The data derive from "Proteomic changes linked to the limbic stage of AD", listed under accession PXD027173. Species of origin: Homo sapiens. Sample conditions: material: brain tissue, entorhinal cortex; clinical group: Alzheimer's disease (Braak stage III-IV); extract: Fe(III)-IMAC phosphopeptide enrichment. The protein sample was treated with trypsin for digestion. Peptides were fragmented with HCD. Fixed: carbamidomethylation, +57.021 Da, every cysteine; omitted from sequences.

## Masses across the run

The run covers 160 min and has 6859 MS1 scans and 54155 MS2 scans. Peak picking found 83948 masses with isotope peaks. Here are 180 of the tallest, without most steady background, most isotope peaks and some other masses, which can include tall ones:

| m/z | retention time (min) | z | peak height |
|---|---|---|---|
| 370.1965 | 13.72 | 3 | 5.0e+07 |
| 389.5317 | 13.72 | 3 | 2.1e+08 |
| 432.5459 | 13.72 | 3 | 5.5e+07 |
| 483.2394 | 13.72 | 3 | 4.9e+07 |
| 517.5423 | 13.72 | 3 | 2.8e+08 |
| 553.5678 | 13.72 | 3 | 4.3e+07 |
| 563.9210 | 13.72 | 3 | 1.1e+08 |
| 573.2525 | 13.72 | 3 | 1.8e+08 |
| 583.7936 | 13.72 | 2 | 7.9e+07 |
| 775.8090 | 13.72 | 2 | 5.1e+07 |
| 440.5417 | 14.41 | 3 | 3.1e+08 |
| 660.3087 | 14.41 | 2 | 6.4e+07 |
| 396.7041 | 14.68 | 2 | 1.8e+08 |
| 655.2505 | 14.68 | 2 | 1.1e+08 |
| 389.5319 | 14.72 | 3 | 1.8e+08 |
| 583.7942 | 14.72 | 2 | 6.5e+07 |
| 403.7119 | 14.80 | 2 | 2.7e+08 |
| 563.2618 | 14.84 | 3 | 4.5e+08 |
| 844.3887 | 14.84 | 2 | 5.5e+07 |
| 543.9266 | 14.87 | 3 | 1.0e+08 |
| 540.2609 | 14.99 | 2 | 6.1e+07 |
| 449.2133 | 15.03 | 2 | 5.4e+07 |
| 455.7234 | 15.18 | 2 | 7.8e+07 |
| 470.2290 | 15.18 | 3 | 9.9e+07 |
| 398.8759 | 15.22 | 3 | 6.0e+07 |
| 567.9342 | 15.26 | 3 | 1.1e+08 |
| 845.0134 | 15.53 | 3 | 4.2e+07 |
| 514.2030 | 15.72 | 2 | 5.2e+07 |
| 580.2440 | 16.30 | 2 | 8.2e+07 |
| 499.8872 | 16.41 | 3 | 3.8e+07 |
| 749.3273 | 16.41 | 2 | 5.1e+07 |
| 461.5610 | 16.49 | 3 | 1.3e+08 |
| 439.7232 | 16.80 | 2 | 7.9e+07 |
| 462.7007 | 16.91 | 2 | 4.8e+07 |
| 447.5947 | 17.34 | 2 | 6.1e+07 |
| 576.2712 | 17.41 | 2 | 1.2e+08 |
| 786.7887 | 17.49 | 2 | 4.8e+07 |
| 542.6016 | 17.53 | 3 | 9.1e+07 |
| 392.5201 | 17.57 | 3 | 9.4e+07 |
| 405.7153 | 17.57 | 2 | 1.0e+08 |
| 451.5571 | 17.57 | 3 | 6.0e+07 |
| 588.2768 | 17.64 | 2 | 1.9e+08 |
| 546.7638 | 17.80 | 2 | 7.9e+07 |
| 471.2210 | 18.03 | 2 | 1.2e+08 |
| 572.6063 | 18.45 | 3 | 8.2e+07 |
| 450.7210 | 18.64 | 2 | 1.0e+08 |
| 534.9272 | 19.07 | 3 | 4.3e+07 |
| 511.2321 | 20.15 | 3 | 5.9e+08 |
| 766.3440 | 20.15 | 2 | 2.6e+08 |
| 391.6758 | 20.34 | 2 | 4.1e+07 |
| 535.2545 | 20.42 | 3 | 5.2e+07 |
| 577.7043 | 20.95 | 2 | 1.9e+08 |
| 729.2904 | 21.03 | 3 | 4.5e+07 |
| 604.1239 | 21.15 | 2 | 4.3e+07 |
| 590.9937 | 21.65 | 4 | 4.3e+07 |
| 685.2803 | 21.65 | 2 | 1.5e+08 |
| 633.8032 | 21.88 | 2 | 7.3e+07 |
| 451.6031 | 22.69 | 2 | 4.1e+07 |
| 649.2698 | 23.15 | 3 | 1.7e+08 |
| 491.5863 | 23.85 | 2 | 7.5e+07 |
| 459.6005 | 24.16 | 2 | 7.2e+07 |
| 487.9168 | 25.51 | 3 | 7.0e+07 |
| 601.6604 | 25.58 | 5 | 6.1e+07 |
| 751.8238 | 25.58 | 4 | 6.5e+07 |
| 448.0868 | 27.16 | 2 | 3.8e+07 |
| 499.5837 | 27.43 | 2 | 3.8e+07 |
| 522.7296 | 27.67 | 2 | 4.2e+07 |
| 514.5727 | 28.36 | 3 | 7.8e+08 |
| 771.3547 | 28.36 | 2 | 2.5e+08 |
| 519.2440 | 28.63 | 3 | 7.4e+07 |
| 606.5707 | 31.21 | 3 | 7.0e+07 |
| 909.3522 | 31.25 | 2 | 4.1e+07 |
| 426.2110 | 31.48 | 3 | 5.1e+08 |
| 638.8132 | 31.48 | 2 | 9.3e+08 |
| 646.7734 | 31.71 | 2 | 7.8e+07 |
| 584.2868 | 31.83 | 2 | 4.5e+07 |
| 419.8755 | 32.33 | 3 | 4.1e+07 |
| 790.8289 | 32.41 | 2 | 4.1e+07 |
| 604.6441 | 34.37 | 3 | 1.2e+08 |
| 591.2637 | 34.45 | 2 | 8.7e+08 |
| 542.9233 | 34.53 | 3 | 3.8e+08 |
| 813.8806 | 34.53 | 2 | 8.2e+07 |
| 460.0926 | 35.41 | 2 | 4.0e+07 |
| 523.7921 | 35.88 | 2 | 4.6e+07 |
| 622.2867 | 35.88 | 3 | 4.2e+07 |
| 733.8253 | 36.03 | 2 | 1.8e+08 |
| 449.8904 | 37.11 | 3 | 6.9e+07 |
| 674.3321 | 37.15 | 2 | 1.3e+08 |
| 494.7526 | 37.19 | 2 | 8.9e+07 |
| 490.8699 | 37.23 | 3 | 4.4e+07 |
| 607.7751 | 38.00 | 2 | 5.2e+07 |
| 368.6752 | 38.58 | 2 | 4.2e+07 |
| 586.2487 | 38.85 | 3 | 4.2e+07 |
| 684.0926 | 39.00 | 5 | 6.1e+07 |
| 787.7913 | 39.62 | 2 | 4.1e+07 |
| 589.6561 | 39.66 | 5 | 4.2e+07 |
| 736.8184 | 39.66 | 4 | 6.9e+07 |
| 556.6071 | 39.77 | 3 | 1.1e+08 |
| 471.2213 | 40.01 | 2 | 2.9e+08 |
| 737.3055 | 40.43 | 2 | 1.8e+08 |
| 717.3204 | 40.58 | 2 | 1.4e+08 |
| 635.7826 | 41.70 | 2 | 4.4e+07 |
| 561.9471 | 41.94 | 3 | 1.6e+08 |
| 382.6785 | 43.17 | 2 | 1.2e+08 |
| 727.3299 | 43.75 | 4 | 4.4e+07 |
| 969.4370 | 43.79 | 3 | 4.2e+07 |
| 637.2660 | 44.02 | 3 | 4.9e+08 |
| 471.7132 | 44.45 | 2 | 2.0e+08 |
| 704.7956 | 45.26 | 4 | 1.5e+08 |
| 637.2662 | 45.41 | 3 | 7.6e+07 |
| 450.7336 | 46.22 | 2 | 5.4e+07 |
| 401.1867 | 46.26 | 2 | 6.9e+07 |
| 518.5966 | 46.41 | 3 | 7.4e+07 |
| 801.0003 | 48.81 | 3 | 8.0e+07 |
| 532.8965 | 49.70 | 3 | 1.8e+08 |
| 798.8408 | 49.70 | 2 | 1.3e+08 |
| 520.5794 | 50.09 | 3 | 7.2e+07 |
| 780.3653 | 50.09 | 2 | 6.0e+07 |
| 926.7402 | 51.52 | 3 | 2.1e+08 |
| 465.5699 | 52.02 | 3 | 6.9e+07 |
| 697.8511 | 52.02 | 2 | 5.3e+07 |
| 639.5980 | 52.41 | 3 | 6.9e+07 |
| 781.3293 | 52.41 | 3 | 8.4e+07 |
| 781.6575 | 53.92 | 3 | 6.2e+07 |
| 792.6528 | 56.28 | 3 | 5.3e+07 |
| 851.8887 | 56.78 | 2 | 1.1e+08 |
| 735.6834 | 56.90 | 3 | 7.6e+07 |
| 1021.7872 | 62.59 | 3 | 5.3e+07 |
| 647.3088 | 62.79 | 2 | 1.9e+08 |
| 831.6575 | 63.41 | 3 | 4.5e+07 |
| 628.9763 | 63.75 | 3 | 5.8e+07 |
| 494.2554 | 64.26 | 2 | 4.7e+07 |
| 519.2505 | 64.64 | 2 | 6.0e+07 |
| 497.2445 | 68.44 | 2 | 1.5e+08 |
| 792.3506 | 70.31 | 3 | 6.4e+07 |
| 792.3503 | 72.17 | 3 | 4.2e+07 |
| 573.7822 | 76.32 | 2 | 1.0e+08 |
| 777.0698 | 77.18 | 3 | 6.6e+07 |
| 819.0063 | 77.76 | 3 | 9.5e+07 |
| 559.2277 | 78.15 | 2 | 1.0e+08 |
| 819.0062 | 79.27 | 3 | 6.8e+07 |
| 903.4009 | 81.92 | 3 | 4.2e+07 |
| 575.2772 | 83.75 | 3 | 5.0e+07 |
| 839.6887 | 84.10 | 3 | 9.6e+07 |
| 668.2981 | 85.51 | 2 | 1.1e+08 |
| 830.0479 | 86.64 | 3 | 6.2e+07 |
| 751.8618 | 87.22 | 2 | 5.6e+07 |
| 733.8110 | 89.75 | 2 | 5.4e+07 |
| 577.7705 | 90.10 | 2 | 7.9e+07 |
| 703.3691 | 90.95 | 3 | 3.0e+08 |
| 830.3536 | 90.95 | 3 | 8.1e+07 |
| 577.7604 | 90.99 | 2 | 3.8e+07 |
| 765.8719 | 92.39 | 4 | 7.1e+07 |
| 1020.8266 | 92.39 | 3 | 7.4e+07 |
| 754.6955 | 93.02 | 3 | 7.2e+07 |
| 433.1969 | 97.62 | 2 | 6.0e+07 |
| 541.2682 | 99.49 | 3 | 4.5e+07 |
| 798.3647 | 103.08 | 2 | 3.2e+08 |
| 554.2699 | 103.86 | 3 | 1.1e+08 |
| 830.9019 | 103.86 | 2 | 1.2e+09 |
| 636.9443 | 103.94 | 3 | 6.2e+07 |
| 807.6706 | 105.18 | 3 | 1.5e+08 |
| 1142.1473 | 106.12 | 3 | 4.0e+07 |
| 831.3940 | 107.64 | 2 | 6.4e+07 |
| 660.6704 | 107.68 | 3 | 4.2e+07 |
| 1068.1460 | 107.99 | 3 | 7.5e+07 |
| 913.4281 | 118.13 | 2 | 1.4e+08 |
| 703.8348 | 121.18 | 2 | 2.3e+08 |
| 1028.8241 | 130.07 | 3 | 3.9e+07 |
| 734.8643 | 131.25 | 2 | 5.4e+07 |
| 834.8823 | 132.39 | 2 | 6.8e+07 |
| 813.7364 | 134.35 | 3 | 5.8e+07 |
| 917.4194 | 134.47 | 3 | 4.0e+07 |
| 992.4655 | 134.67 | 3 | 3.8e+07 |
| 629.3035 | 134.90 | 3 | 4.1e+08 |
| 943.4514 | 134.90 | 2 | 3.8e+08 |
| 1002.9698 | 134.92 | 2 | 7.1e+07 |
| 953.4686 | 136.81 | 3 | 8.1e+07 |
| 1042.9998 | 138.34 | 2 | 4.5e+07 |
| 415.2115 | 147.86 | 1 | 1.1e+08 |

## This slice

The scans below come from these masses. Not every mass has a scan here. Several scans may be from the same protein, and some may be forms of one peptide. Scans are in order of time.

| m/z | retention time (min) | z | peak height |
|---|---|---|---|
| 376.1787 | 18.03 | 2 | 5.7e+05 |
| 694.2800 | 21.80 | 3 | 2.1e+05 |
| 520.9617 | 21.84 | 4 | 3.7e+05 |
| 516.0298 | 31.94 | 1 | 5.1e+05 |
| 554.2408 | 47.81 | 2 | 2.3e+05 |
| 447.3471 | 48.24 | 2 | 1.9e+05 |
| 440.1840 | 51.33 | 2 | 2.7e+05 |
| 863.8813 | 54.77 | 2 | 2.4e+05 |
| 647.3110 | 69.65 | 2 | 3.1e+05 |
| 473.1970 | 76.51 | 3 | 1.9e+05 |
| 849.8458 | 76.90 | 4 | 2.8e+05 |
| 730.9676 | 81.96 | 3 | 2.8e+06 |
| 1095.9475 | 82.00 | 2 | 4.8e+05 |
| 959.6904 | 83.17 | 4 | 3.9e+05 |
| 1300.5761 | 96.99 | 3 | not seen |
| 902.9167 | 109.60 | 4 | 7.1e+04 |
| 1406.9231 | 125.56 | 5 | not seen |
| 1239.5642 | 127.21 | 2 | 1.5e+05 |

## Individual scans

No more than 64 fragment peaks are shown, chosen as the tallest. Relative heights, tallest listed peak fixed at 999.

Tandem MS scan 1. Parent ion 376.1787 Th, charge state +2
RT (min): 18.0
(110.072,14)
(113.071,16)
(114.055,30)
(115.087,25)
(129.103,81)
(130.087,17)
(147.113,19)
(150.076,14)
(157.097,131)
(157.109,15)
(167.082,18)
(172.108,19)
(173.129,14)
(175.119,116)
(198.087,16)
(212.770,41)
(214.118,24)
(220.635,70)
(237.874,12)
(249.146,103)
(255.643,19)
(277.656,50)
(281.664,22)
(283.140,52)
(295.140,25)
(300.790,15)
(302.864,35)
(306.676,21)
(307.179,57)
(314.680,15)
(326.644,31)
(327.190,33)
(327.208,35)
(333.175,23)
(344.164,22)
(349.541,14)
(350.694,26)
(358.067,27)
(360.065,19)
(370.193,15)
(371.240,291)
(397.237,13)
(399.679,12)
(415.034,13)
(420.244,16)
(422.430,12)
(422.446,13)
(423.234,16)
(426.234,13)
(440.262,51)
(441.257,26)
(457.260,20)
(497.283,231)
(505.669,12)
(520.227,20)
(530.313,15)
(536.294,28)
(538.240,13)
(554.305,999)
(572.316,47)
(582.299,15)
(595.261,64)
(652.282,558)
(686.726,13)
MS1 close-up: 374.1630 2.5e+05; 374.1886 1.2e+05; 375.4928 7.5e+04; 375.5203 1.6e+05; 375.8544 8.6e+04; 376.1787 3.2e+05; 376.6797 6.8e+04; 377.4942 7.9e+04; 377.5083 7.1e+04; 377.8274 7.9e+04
Proposed sequence: VGGS[Phospho]PVR
Reliability: very high
From: Protein phosphatase 1 regulatory subunit 16A (PPP1R16A, Q96I34)
Fragment assignments:
y1: 175.119
y3: 371.240
y4: 538.240
y5: 595.261
y6: 652.282
y6²⁺: 326.644
b2: 157.097
b3: 214.118
y1-H2O: 157.109
y4-H3PO4: 440.262
y4-H2O: 520.227
y4-H3PO4²⁺: 220.635
y5-H3PO4: 497.283
y5-H3PO4²⁺: 249.146
y6-H3PO4: 554.305
y6-H3PO4²⁺: 277.656
b4-H3PO4: 283.140
a2: 129.103
p-H3PO4²⁺: 327.190

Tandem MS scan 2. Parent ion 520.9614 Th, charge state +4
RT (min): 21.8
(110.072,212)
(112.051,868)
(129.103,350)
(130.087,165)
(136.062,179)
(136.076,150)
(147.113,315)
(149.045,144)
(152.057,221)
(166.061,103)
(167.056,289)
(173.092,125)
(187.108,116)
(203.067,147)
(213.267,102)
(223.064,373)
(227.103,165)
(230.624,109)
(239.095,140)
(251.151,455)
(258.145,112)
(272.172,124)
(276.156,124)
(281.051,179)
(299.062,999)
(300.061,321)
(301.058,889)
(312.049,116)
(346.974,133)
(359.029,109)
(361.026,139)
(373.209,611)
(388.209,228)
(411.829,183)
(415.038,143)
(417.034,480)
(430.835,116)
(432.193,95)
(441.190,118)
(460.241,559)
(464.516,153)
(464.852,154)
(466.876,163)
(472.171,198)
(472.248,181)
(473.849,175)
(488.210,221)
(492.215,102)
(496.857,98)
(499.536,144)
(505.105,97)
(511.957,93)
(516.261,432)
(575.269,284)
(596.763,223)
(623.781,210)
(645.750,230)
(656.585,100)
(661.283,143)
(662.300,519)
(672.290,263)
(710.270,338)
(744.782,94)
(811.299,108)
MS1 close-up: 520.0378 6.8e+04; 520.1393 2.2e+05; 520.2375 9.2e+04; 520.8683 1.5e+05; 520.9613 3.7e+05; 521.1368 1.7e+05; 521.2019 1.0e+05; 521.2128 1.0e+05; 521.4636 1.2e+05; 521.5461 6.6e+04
Proposed sequence: LHHYDERS[Phospho]DGESDSPEK
Reliability: high
Other candidates: LHHY[Phospho]DERSDGESDSPEK (very low)
From: Amyloid-beta A4 precursor protein-binding family A member 1 (APBA1, Q02410)
Fragment assignments under the best match:
y1: 147.113
y2: 276.156
y3: 373.209
y3²⁺: 187.108
y4: 460.241
y4²⁺: 230.624
y5: 575.269
y6: 662.300
y16³⁺: 656.585
b2: 251.151
b3: 388.209
b9³⁺: 411.829
b10²⁺: 645.750
b10³⁺: 430.835
b11²⁺: 710.270
b11³⁺: 473.849
b13²⁺: 811.299
y1-H2O: 129.103
y1-NH3: 130.087
y2-H2O: 258.145
b10-H3PO4²⁺: 596.763
b11-H3PO4²⁺: 661.283
b12-H2O²⁺: 744.782
Imm-H: 110.072
Imm-Y: 136.076

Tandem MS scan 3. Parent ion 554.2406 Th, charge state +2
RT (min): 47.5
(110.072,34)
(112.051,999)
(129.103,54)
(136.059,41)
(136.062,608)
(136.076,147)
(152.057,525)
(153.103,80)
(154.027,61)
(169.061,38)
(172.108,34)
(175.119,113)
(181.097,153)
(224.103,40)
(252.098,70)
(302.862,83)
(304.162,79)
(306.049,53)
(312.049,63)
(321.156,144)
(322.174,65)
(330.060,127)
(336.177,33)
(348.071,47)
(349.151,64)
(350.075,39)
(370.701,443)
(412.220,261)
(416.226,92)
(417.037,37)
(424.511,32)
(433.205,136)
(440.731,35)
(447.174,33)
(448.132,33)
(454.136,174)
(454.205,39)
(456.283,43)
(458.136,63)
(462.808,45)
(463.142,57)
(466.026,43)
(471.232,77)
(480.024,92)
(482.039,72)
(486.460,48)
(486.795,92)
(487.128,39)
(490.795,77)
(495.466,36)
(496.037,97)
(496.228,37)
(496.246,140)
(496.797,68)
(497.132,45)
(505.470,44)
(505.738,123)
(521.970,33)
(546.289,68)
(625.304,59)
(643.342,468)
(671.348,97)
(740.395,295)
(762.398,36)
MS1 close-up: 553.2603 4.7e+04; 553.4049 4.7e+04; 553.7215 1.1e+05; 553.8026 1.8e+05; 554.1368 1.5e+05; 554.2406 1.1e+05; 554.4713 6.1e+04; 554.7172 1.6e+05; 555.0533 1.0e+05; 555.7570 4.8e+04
Proposed sequence: EGT[Phospho]PPIEER
Reliability: very high
From: P antigen family member 4 (PAGE4, O60829)
Fragment assignments:
y1: 175.119
y2: 304.162
y3: 433.205
y4: 546.289
y5: 643.342
y5²⁺: 322.174
y6: 740.395
y6²⁺: 370.701
y7-H3PO4²⁺: 412.220
y8-H3PO4²⁺: 440.731
b2-H2O: 169.061
b3-H2O: 350.075

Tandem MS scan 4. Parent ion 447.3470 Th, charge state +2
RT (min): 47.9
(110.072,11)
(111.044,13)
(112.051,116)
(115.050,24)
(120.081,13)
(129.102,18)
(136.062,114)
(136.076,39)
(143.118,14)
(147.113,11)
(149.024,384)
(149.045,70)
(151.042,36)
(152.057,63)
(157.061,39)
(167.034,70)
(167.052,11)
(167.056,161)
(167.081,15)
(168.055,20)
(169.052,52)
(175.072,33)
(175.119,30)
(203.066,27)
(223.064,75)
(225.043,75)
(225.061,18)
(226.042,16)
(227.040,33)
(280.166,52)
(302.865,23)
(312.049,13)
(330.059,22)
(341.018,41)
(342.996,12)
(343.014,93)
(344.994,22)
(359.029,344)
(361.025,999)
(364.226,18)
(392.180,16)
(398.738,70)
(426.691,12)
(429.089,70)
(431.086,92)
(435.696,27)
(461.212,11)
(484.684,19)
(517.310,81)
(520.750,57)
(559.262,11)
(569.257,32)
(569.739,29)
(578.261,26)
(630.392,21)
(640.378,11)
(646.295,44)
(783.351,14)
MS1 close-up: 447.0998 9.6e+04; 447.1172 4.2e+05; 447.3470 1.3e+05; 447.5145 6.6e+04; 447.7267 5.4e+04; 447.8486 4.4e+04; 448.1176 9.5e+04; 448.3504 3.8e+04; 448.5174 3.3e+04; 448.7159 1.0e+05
Proposed sequence: unknown

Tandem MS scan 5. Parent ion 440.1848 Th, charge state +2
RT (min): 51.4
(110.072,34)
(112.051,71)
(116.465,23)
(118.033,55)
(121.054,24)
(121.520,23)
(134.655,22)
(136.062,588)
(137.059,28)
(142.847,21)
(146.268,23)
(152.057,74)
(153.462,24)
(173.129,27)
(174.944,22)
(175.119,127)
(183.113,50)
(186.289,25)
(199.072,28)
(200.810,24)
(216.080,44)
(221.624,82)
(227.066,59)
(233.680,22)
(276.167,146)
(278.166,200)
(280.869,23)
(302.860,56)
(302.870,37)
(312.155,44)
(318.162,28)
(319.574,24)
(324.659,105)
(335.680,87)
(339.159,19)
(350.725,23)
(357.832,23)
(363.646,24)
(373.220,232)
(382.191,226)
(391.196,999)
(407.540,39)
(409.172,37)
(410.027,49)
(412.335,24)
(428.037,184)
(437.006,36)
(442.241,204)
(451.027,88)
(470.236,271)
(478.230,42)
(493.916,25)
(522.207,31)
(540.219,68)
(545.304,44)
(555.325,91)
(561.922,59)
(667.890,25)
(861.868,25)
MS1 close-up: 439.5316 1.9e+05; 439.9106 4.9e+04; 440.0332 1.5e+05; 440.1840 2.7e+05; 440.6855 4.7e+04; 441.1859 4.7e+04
Proposed sequence: [Gln->pyro-Glu]-QDIS[Phospho]PTR
Reliability: very high
From: Amyloid-beta A4 precursor protein-binding family A member 1 (APBA1, Q02410)
Fragment assignments:
y1: 175.119
y2: 276.167
y3: 373.220
y4: 540.219
b2: 227.066
y4-H3PO4: 442.241
y4-H2O: 522.207
y4-H3PO4²⁺: 221.624
y5-H3PO4: 555.325
y5-H3PO4²⁺: 278.166
y6-H3PO4²⁺: 335.680
b4-H3PO4: 409.172
a2: 199.072
a3: 312.155
p-H3PO4²⁺: 391.196

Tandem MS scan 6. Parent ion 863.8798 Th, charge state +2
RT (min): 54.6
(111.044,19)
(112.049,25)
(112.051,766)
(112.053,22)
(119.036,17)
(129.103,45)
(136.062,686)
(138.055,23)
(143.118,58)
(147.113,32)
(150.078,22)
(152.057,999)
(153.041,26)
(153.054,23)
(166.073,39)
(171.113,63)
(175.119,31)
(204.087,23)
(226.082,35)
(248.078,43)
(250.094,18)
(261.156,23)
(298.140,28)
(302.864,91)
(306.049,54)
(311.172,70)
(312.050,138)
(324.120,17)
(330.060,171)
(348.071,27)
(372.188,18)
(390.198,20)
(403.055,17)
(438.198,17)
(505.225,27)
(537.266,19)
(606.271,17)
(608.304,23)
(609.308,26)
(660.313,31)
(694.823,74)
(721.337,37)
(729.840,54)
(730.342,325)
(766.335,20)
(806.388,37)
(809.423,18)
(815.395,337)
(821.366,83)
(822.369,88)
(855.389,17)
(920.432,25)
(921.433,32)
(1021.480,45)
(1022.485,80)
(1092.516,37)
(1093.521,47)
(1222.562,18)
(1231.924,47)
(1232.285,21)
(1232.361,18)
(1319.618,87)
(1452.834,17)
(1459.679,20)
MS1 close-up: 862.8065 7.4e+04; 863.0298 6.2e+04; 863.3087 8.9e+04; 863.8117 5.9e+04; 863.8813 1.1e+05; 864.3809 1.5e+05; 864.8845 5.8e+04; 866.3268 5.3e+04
Proposed sequence: AVAS[Phospho]PEATVSQTDENK
Reliability: high
From: WASH complex subunit 2A (WASHC2A, Q641Q2) (or a close relative)
Fragment assignments:
y1: 147.113
y2: 261.156
y3: 390.198
y4: 505.225
y5: 606.271
y7: 821.366
y8: 920.432
y9: 1021.480
y10: 1092.516
b2: 171.113
y1-H2O: 129.103
y3-H2O: 372.188
y14-H3PO4²⁺: 729.840
b4-H3PO4: 311.172
b6-H3PO4: 537.266
b7-H3PO4: 608.304
a2: 143.118
y7+i: 822.369
y10+i: 1093.521

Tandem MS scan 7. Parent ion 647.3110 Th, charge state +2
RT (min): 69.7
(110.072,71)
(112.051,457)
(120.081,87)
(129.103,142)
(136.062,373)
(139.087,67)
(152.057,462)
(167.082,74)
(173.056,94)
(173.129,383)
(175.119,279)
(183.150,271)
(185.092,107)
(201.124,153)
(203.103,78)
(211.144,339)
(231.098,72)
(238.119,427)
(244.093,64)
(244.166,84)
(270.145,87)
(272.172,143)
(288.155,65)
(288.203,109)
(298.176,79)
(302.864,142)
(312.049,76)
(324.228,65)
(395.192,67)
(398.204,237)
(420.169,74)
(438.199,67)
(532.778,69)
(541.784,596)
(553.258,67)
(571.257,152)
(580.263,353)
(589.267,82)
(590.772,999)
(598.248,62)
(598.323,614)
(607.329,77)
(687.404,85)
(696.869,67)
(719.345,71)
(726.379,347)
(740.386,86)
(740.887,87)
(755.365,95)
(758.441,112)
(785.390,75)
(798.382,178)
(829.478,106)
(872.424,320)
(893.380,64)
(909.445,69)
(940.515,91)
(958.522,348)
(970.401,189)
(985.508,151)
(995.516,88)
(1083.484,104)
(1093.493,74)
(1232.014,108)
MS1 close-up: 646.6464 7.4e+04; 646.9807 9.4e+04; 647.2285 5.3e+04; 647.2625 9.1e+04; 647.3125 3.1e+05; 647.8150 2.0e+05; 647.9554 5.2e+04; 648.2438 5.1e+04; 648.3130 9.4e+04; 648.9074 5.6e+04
Proposed sequence: IPLSGS[Phospho]NQEIR
Reliability: moderate
Other candidates: IPLS[Phospho]GSNQEIR (very low)
From: Ermin (ERMN, Q8TAM6)
Fragment assignments under the best match:
y1: 175.119
y2: 288.203
y8: 970.401
y9: 1083.484
y10²⁺: 590.772
b2: 211.144
b3: 324.228
y7-H3PO4: 785.390
y8-H3PO4: 872.424
y9-H3PO4: 985.508
y10-H3PO4²⁺: 541.784
a2: 183.150
p-H3PO4²⁺: 598.323
int(PLS): 298.176

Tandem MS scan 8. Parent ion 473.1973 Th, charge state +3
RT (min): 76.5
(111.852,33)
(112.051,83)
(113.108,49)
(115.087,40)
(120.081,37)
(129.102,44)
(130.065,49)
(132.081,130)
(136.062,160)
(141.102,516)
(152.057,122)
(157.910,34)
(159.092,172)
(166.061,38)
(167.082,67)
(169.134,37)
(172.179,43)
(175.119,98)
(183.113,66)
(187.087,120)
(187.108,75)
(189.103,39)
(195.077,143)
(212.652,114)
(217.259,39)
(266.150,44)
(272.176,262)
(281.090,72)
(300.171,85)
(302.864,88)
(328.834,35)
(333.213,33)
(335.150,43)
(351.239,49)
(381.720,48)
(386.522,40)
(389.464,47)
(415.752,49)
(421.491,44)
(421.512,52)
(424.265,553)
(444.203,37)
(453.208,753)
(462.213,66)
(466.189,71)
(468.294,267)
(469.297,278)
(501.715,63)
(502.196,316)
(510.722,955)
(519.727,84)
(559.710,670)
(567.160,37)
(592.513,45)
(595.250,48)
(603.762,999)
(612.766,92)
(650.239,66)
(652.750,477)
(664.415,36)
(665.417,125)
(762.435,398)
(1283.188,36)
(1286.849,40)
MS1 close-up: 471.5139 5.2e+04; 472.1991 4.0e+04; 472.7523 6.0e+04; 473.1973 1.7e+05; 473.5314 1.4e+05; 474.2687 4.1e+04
Proposed sequence: LWDVRDS[Phospho]MCR
Reliability: very high
From: Guanine nucleotide-binding protein G(I)/G(S)/G(T) subunit beta-2 (GNB2, P62879)
Fragment assignments:
y1: 175.119
y2: 335.150
y3: 466.189
y7²⁺: 502.196
y8²⁺: 559.710
y9²⁺: 652.750
b2: 300.171
y5-H3PO4: 650.239
y7-H3PO4²⁺: 453.208
y8-H3PO4²⁺: 510.722
y9-H3PO4²⁺: 603.762
a2: 272.176
Imm-W: 159.092

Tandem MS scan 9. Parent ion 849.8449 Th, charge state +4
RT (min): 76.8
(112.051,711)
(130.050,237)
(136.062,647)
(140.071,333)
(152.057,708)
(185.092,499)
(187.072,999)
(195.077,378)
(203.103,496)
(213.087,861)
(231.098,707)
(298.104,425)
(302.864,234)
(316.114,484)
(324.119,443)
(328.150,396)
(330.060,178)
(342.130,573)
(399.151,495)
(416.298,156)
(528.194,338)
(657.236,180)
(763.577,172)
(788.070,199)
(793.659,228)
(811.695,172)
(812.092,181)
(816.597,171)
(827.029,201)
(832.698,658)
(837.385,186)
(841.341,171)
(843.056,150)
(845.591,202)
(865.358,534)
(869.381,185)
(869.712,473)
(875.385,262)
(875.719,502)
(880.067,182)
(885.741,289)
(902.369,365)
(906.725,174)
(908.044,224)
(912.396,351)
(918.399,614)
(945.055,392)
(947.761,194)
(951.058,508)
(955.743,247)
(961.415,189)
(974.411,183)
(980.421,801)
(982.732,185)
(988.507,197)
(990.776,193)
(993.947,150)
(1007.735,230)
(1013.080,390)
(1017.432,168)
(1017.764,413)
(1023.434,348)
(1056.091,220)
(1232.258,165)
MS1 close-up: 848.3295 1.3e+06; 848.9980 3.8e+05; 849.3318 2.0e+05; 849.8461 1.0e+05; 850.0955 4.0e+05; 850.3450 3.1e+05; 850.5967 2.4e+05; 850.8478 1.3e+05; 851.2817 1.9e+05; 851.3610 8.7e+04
Proposed sequence: ETEGEEQSQYMHVGS[Phospho]CQHLS[Phospho]SSAEELRK
Reliability: low
Other candidates: ETEGEEQSQYMHVGS[Phospho]CQHLSS[Phospho]SAEELRK (very low); ETEGEEQSQYMHVGS[Phospho]CQHLSSS[Phospho]AEELRK (very low)
From: Potassium voltage-gated channel subfamily A member 3 (KCNA3, P22001)
Fragment assignments under the best match:
y3: 416.298
y16²⁺: 974.411
y19³⁺: 793.659
y21³⁺: 865.358
y22³⁺: 908.044
y23³⁺: 951.058
y25³⁺: 1013.080
y26³⁺: 1056.091
b2: 231.098
y9-H3PO4: 988.507
y17-H3PO4²⁺: 993.947
b2-H2O: 213.087
b3-H2O: 342.130
b4-H2O: 399.151
b5-H2O: 528.194
b6-H2O: 657.236
a2: 203.103
p-NH3⁴⁺: 845.591
int(EGE-H2O): 298.104
int(EGE): 316.114

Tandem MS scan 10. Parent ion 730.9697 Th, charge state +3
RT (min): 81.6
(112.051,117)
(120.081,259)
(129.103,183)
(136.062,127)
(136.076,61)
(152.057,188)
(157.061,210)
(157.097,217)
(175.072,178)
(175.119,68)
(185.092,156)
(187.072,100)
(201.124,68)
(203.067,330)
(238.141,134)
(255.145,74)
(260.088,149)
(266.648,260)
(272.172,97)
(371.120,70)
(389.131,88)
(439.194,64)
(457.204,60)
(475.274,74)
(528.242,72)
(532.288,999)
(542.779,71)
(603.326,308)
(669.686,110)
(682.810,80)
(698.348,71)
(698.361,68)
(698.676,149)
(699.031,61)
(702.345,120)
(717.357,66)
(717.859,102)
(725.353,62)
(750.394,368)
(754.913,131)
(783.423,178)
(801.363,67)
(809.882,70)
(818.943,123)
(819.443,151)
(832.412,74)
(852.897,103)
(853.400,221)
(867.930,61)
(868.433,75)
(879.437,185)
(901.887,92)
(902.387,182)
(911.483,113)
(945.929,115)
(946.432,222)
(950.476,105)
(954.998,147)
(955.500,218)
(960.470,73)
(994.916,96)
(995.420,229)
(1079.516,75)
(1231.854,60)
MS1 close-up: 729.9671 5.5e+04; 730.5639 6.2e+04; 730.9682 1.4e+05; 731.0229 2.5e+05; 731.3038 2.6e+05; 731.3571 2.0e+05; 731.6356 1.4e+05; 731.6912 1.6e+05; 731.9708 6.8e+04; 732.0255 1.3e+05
Proposed sequence: SDGESDS[Phospho]PEKEAEFAPYPR
Reliability: high
Other candidates: SDGES[Phospho]DSPEKEAEFAPYPR (very low)
From: Amyloid-beta A4 precursor protein-binding family A member 1 (APBA1, Q02410)
Fragment assignments under the best match:
y1: 175.119
y2: 272.172
y4: 532.288
y4²⁺: 266.648
y5: 603.326
y6: 750.394
y7: 879.437
y8: 950.476
y9: 1079.516
y12²⁺: 717.357
y15²⁺: 901.887
y17²⁺: 994.916
b2: 203.067
b3: 260.088
b4: 389.131
y2-NH3: 255.145
y15-H3PO4²⁺: 852.897
y17-H3PO4²⁺: 945.929
b4-H2O: 371.120
a2: 175.072
int(GE): 187.072
Imm-F: 120.081
Imm-Y: 136.076
y12²⁺+i: 717.859
y15²⁺+i: 902.387
y17-H3PO4²⁺+i: 946.432

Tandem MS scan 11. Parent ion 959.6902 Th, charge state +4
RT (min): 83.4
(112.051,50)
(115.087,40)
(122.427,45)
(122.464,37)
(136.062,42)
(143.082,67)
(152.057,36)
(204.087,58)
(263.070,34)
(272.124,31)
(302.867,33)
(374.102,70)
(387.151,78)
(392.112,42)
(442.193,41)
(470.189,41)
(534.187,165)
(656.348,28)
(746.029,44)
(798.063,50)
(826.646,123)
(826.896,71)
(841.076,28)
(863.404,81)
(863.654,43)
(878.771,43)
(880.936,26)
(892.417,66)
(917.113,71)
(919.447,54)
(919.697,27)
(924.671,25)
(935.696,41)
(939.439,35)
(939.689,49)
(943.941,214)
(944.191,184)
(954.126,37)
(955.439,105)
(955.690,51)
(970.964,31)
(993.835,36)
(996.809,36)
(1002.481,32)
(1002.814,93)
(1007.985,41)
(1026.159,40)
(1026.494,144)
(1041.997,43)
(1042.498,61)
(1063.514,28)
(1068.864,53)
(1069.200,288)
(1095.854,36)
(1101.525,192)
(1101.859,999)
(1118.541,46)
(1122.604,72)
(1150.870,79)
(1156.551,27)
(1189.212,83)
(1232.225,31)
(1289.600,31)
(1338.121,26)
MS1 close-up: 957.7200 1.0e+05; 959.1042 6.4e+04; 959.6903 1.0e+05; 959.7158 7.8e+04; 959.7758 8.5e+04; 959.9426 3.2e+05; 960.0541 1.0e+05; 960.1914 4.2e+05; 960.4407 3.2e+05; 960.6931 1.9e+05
Proposed sequence: AAEDM[Oxidation]PEAEQDLERPPTPAGGRPDS[Phospho]PGLQAPAGQQR
Reliability: moderate
Other candidates: AAEDM[Oxidation]PEAEQDLERPPT[Phospho]PAGGRPDSPGLQAPAGQQR (very low)
From: Amyloid-beta A4 precursor protein-binding family A member 1 (APBA1, Q02410)
Fragment assignments under the best match:
y6: 656.348
y11: 1122.604
y12: 1289.600
y28³⁺: 1002.481
y29³⁺: 1026.159
y31³⁺: 1101.525
b2: 143.082
b3: 272.124
b4: 387.151
b5: 534.187
b5-CH4SO: 470.189
a2: 115.087
p-NH3⁴⁺: 955.439
p-NH3⁴⁺+i: 955.690
y28³⁺+i: 1002.814
y29³⁺+i: 1026.494

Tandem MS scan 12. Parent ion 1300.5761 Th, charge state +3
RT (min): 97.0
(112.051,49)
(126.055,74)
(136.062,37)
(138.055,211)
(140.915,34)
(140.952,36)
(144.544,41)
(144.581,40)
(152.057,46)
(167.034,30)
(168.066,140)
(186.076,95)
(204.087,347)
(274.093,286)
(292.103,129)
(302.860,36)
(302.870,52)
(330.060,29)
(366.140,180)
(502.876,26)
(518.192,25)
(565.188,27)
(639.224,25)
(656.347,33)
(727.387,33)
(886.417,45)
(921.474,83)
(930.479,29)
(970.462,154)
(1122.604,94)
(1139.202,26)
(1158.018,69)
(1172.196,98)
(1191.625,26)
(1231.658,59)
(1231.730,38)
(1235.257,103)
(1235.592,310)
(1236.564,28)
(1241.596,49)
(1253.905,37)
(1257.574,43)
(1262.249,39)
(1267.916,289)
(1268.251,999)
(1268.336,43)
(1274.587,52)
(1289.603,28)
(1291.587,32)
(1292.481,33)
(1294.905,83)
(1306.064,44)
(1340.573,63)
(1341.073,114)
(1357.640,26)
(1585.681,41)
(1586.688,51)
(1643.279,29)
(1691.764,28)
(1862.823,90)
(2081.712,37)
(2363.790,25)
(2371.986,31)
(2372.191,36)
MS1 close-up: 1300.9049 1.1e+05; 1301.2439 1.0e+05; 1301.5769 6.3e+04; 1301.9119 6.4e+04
Proposed sequence: AAEDMPEAEQDLERPPT[Phospho]PAGGRPDS[Phospho]PGLQAPAGQQR
Reliability: low
From: Amyloid-beta A4 precursor protein-binding family A member 1 (APBA1, Q02410), if the peptide is right
Fragment assignments:
y6: 656.347
y7: 727.387
y11: 1122.604
y12: 1289.603
y17²⁺: 886.417
y19²⁺: 970.462
y22²⁺: 1158.018
y31²⁺: 1691.764
b5: 518.192
b14: 1585.681
b24²⁺: 1306.064
y12-H3PO4: 1191.625
y19-H3PO4²⁺: 921.474
y24-H2O²⁺: 1291.587
b17-H3PO4: 1862.823
b25-H3PO4²⁺: 1340.573
p-H3PO4³⁺: 1267.916
p-NH3³⁺: 1294.905
p-H3PO4³⁺+i: 1268.251
b25-H3PO4²⁺+i: 1341.073
b14+i: 1586.688

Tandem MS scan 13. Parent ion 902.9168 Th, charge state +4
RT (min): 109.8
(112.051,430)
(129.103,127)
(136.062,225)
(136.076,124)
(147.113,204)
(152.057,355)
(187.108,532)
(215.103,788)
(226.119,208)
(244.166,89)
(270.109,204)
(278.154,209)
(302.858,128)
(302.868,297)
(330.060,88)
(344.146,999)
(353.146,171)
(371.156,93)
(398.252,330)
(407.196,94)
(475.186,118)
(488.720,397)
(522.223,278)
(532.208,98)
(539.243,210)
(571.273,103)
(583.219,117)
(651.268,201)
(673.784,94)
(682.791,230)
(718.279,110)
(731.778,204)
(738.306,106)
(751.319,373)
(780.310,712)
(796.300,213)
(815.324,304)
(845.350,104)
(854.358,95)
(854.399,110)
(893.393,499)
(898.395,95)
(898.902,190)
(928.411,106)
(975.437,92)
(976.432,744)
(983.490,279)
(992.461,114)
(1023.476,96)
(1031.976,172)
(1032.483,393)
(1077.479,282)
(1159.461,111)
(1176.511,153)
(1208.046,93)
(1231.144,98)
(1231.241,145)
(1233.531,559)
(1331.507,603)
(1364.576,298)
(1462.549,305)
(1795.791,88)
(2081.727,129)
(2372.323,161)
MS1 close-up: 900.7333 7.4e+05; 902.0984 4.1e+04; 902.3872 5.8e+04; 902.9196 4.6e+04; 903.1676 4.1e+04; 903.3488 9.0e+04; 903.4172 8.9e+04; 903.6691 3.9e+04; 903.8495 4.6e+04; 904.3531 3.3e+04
Proposed sequence: LQRPPPEGPES[Phospho]PETAEPGLPGDTVTPQPDCGFR
Reliability: high
From: Protein phosphatase 1 regulatory subunit 16A (PPP1R16A, Q96I34)
Fragment assignments:
y4: 539.243
y6: 751.319
y8: 976.432
y8²⁺: 488.720
y9: 1077.479
b3: 398.252
b16: 1795.791
b16²⁺: 898.395
b18²⁺: 975.437
b19²⁺: 1031.976
b23-H2O²⁺: 1208.046
int(PGD): 270.109
int(PGDT): 371.156
int(PGDTVT): 571.273
b16²⁺+i: 898.902
b19²⁺+i: 1032.483

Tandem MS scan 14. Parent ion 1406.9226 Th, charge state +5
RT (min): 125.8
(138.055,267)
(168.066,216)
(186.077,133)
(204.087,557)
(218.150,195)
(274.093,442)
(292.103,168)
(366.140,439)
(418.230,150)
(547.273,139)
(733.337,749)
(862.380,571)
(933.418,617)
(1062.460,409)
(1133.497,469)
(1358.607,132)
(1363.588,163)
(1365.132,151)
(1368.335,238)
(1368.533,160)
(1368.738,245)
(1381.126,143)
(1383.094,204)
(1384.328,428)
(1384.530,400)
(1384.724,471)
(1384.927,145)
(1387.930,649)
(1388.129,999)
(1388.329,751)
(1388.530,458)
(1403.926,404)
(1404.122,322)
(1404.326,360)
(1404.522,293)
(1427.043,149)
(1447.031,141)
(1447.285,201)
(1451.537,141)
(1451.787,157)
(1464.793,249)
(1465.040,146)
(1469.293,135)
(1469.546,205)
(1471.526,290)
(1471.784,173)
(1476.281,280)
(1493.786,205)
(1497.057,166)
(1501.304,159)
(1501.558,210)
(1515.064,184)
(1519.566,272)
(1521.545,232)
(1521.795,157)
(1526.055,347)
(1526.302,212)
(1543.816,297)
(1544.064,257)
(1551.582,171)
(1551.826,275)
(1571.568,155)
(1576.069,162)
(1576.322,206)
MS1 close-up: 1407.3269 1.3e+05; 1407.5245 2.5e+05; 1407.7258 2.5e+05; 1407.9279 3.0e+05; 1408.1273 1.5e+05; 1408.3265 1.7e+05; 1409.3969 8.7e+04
Proposed sequence: unidentified

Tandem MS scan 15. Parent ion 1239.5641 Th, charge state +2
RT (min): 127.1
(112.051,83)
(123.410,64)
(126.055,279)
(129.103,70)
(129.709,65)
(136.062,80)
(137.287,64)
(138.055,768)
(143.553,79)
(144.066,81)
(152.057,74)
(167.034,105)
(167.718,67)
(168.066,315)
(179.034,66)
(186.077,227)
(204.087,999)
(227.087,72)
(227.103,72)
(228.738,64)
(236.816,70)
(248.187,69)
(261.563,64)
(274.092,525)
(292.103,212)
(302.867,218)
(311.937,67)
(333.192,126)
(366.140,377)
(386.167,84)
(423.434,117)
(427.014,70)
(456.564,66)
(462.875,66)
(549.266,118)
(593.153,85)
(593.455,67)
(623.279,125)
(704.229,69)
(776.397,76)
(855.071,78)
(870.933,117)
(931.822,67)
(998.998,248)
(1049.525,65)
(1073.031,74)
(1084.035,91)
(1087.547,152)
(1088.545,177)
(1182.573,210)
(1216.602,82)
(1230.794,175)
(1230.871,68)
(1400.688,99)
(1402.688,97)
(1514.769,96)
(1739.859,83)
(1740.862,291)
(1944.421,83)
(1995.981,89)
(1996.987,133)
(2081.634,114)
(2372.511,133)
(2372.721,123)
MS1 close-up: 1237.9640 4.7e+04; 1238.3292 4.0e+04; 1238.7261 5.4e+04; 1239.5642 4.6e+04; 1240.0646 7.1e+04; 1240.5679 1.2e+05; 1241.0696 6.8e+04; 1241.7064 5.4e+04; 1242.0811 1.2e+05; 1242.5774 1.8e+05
Proposed sequence: QSST[Phospho]PSAPELGQQPDVNISEWK
Reliability: low
Other candidates: QSSTPS[Phospho]APELGQQPDVNISEWK (very low); QSS[Phospho]TPSAPELGQQPDVNISEWK (very low)
From: Phosphorylase b kinase regulatory subunit beta (PHKB, Q93100)
Fragment assignments under the best match:
y2: 333.192
y4: 549.266
y6: 776.397
y9: 1087.547
y12: 1400.688
y15: 1739.859
y1-H2O: 129.103
b4-H3PO4: 386.167
y9+i: 1088.545

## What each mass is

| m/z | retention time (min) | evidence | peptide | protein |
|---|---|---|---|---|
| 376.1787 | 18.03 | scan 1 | VGGS[Phospho]PVR | PPP1R16A |
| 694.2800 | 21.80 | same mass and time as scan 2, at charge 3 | LHHYDERS[Phospho]DGESDSPEK (site uncertain) | APBA1 |
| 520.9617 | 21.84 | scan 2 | LHHYDERS[Phospho]DGESDSPEK (site uncertain) | APBA1 |
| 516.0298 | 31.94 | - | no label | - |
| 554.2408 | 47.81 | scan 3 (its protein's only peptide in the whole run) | EGT[Phospho]PPIEER | PAGE4 (rests on one peptide) |
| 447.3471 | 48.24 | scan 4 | no label | - |
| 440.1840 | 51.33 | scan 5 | [Gln->pyro-Glu]-QDIS[Phospho]PTR | APBA1 |
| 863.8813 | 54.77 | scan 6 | AVAS[Phospho]PEATVSQTDENK | WASHC2A (or a close relative) |
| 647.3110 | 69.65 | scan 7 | IPLSGS[Phospho]NQEIR (site uncertain) | ERMN |
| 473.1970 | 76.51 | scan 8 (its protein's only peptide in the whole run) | LWDVRDS[Phospho]MCR | GNB2 (rests on one peptide) |
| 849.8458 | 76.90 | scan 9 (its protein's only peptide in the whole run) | ETEGEEQSQYMHVGS[Phospho]CQHLS[Phospho]SSAEELRK (site uncertain) | KCNA3 (rests on one peptide) |
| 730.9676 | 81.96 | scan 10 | SDGESDS[Phospho]PEKEAEFAPYPR (site uncertain) | APBA1 |
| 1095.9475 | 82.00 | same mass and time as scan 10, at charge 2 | SDGESDS[Phospho]PEKEAEFAPYPR (site uncertain) | APBA1 |
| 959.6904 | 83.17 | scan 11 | AAEDM[Oxidation]PEAEQDLERPPTPAGGRPDS[Phospho]PGLQAPAGQQR (site uncertain) | APBA1 |
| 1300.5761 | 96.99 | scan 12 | AAEDMPEAEQDLERPPT[Phospho]PAGGRPDS[Phospho]PGLQAPAGQQR (uncertain) | APBA1, if the peptide is right |
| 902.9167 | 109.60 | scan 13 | LQRPPPEGPES[Phospho]PETAEPGLPGDTVTPQPDCGFR | PPP1R16A |
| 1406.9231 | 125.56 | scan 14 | no label | - |
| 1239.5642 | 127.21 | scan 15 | QSST[Phospho]PSAPELGQQPDVNISEWK (site uncertain) | PHKB |

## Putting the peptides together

- Scans 1 and 13: 2 peptides of Protein phosphatase 1 regulatory subunit 16A (PPP1R16A, Q96I34). These scans cover residues 415-421 and 468-500 of its 528 residues.
- Scans 2, 5, 10 and 11: 4 peptides of Amyloid-beta A4 precursor protein-binding family A member 1 (APBA1, Q02410). These scans cover residues 235-260, 289-324 and 383-389 of its 837 residues. Scan 12 may belong here too.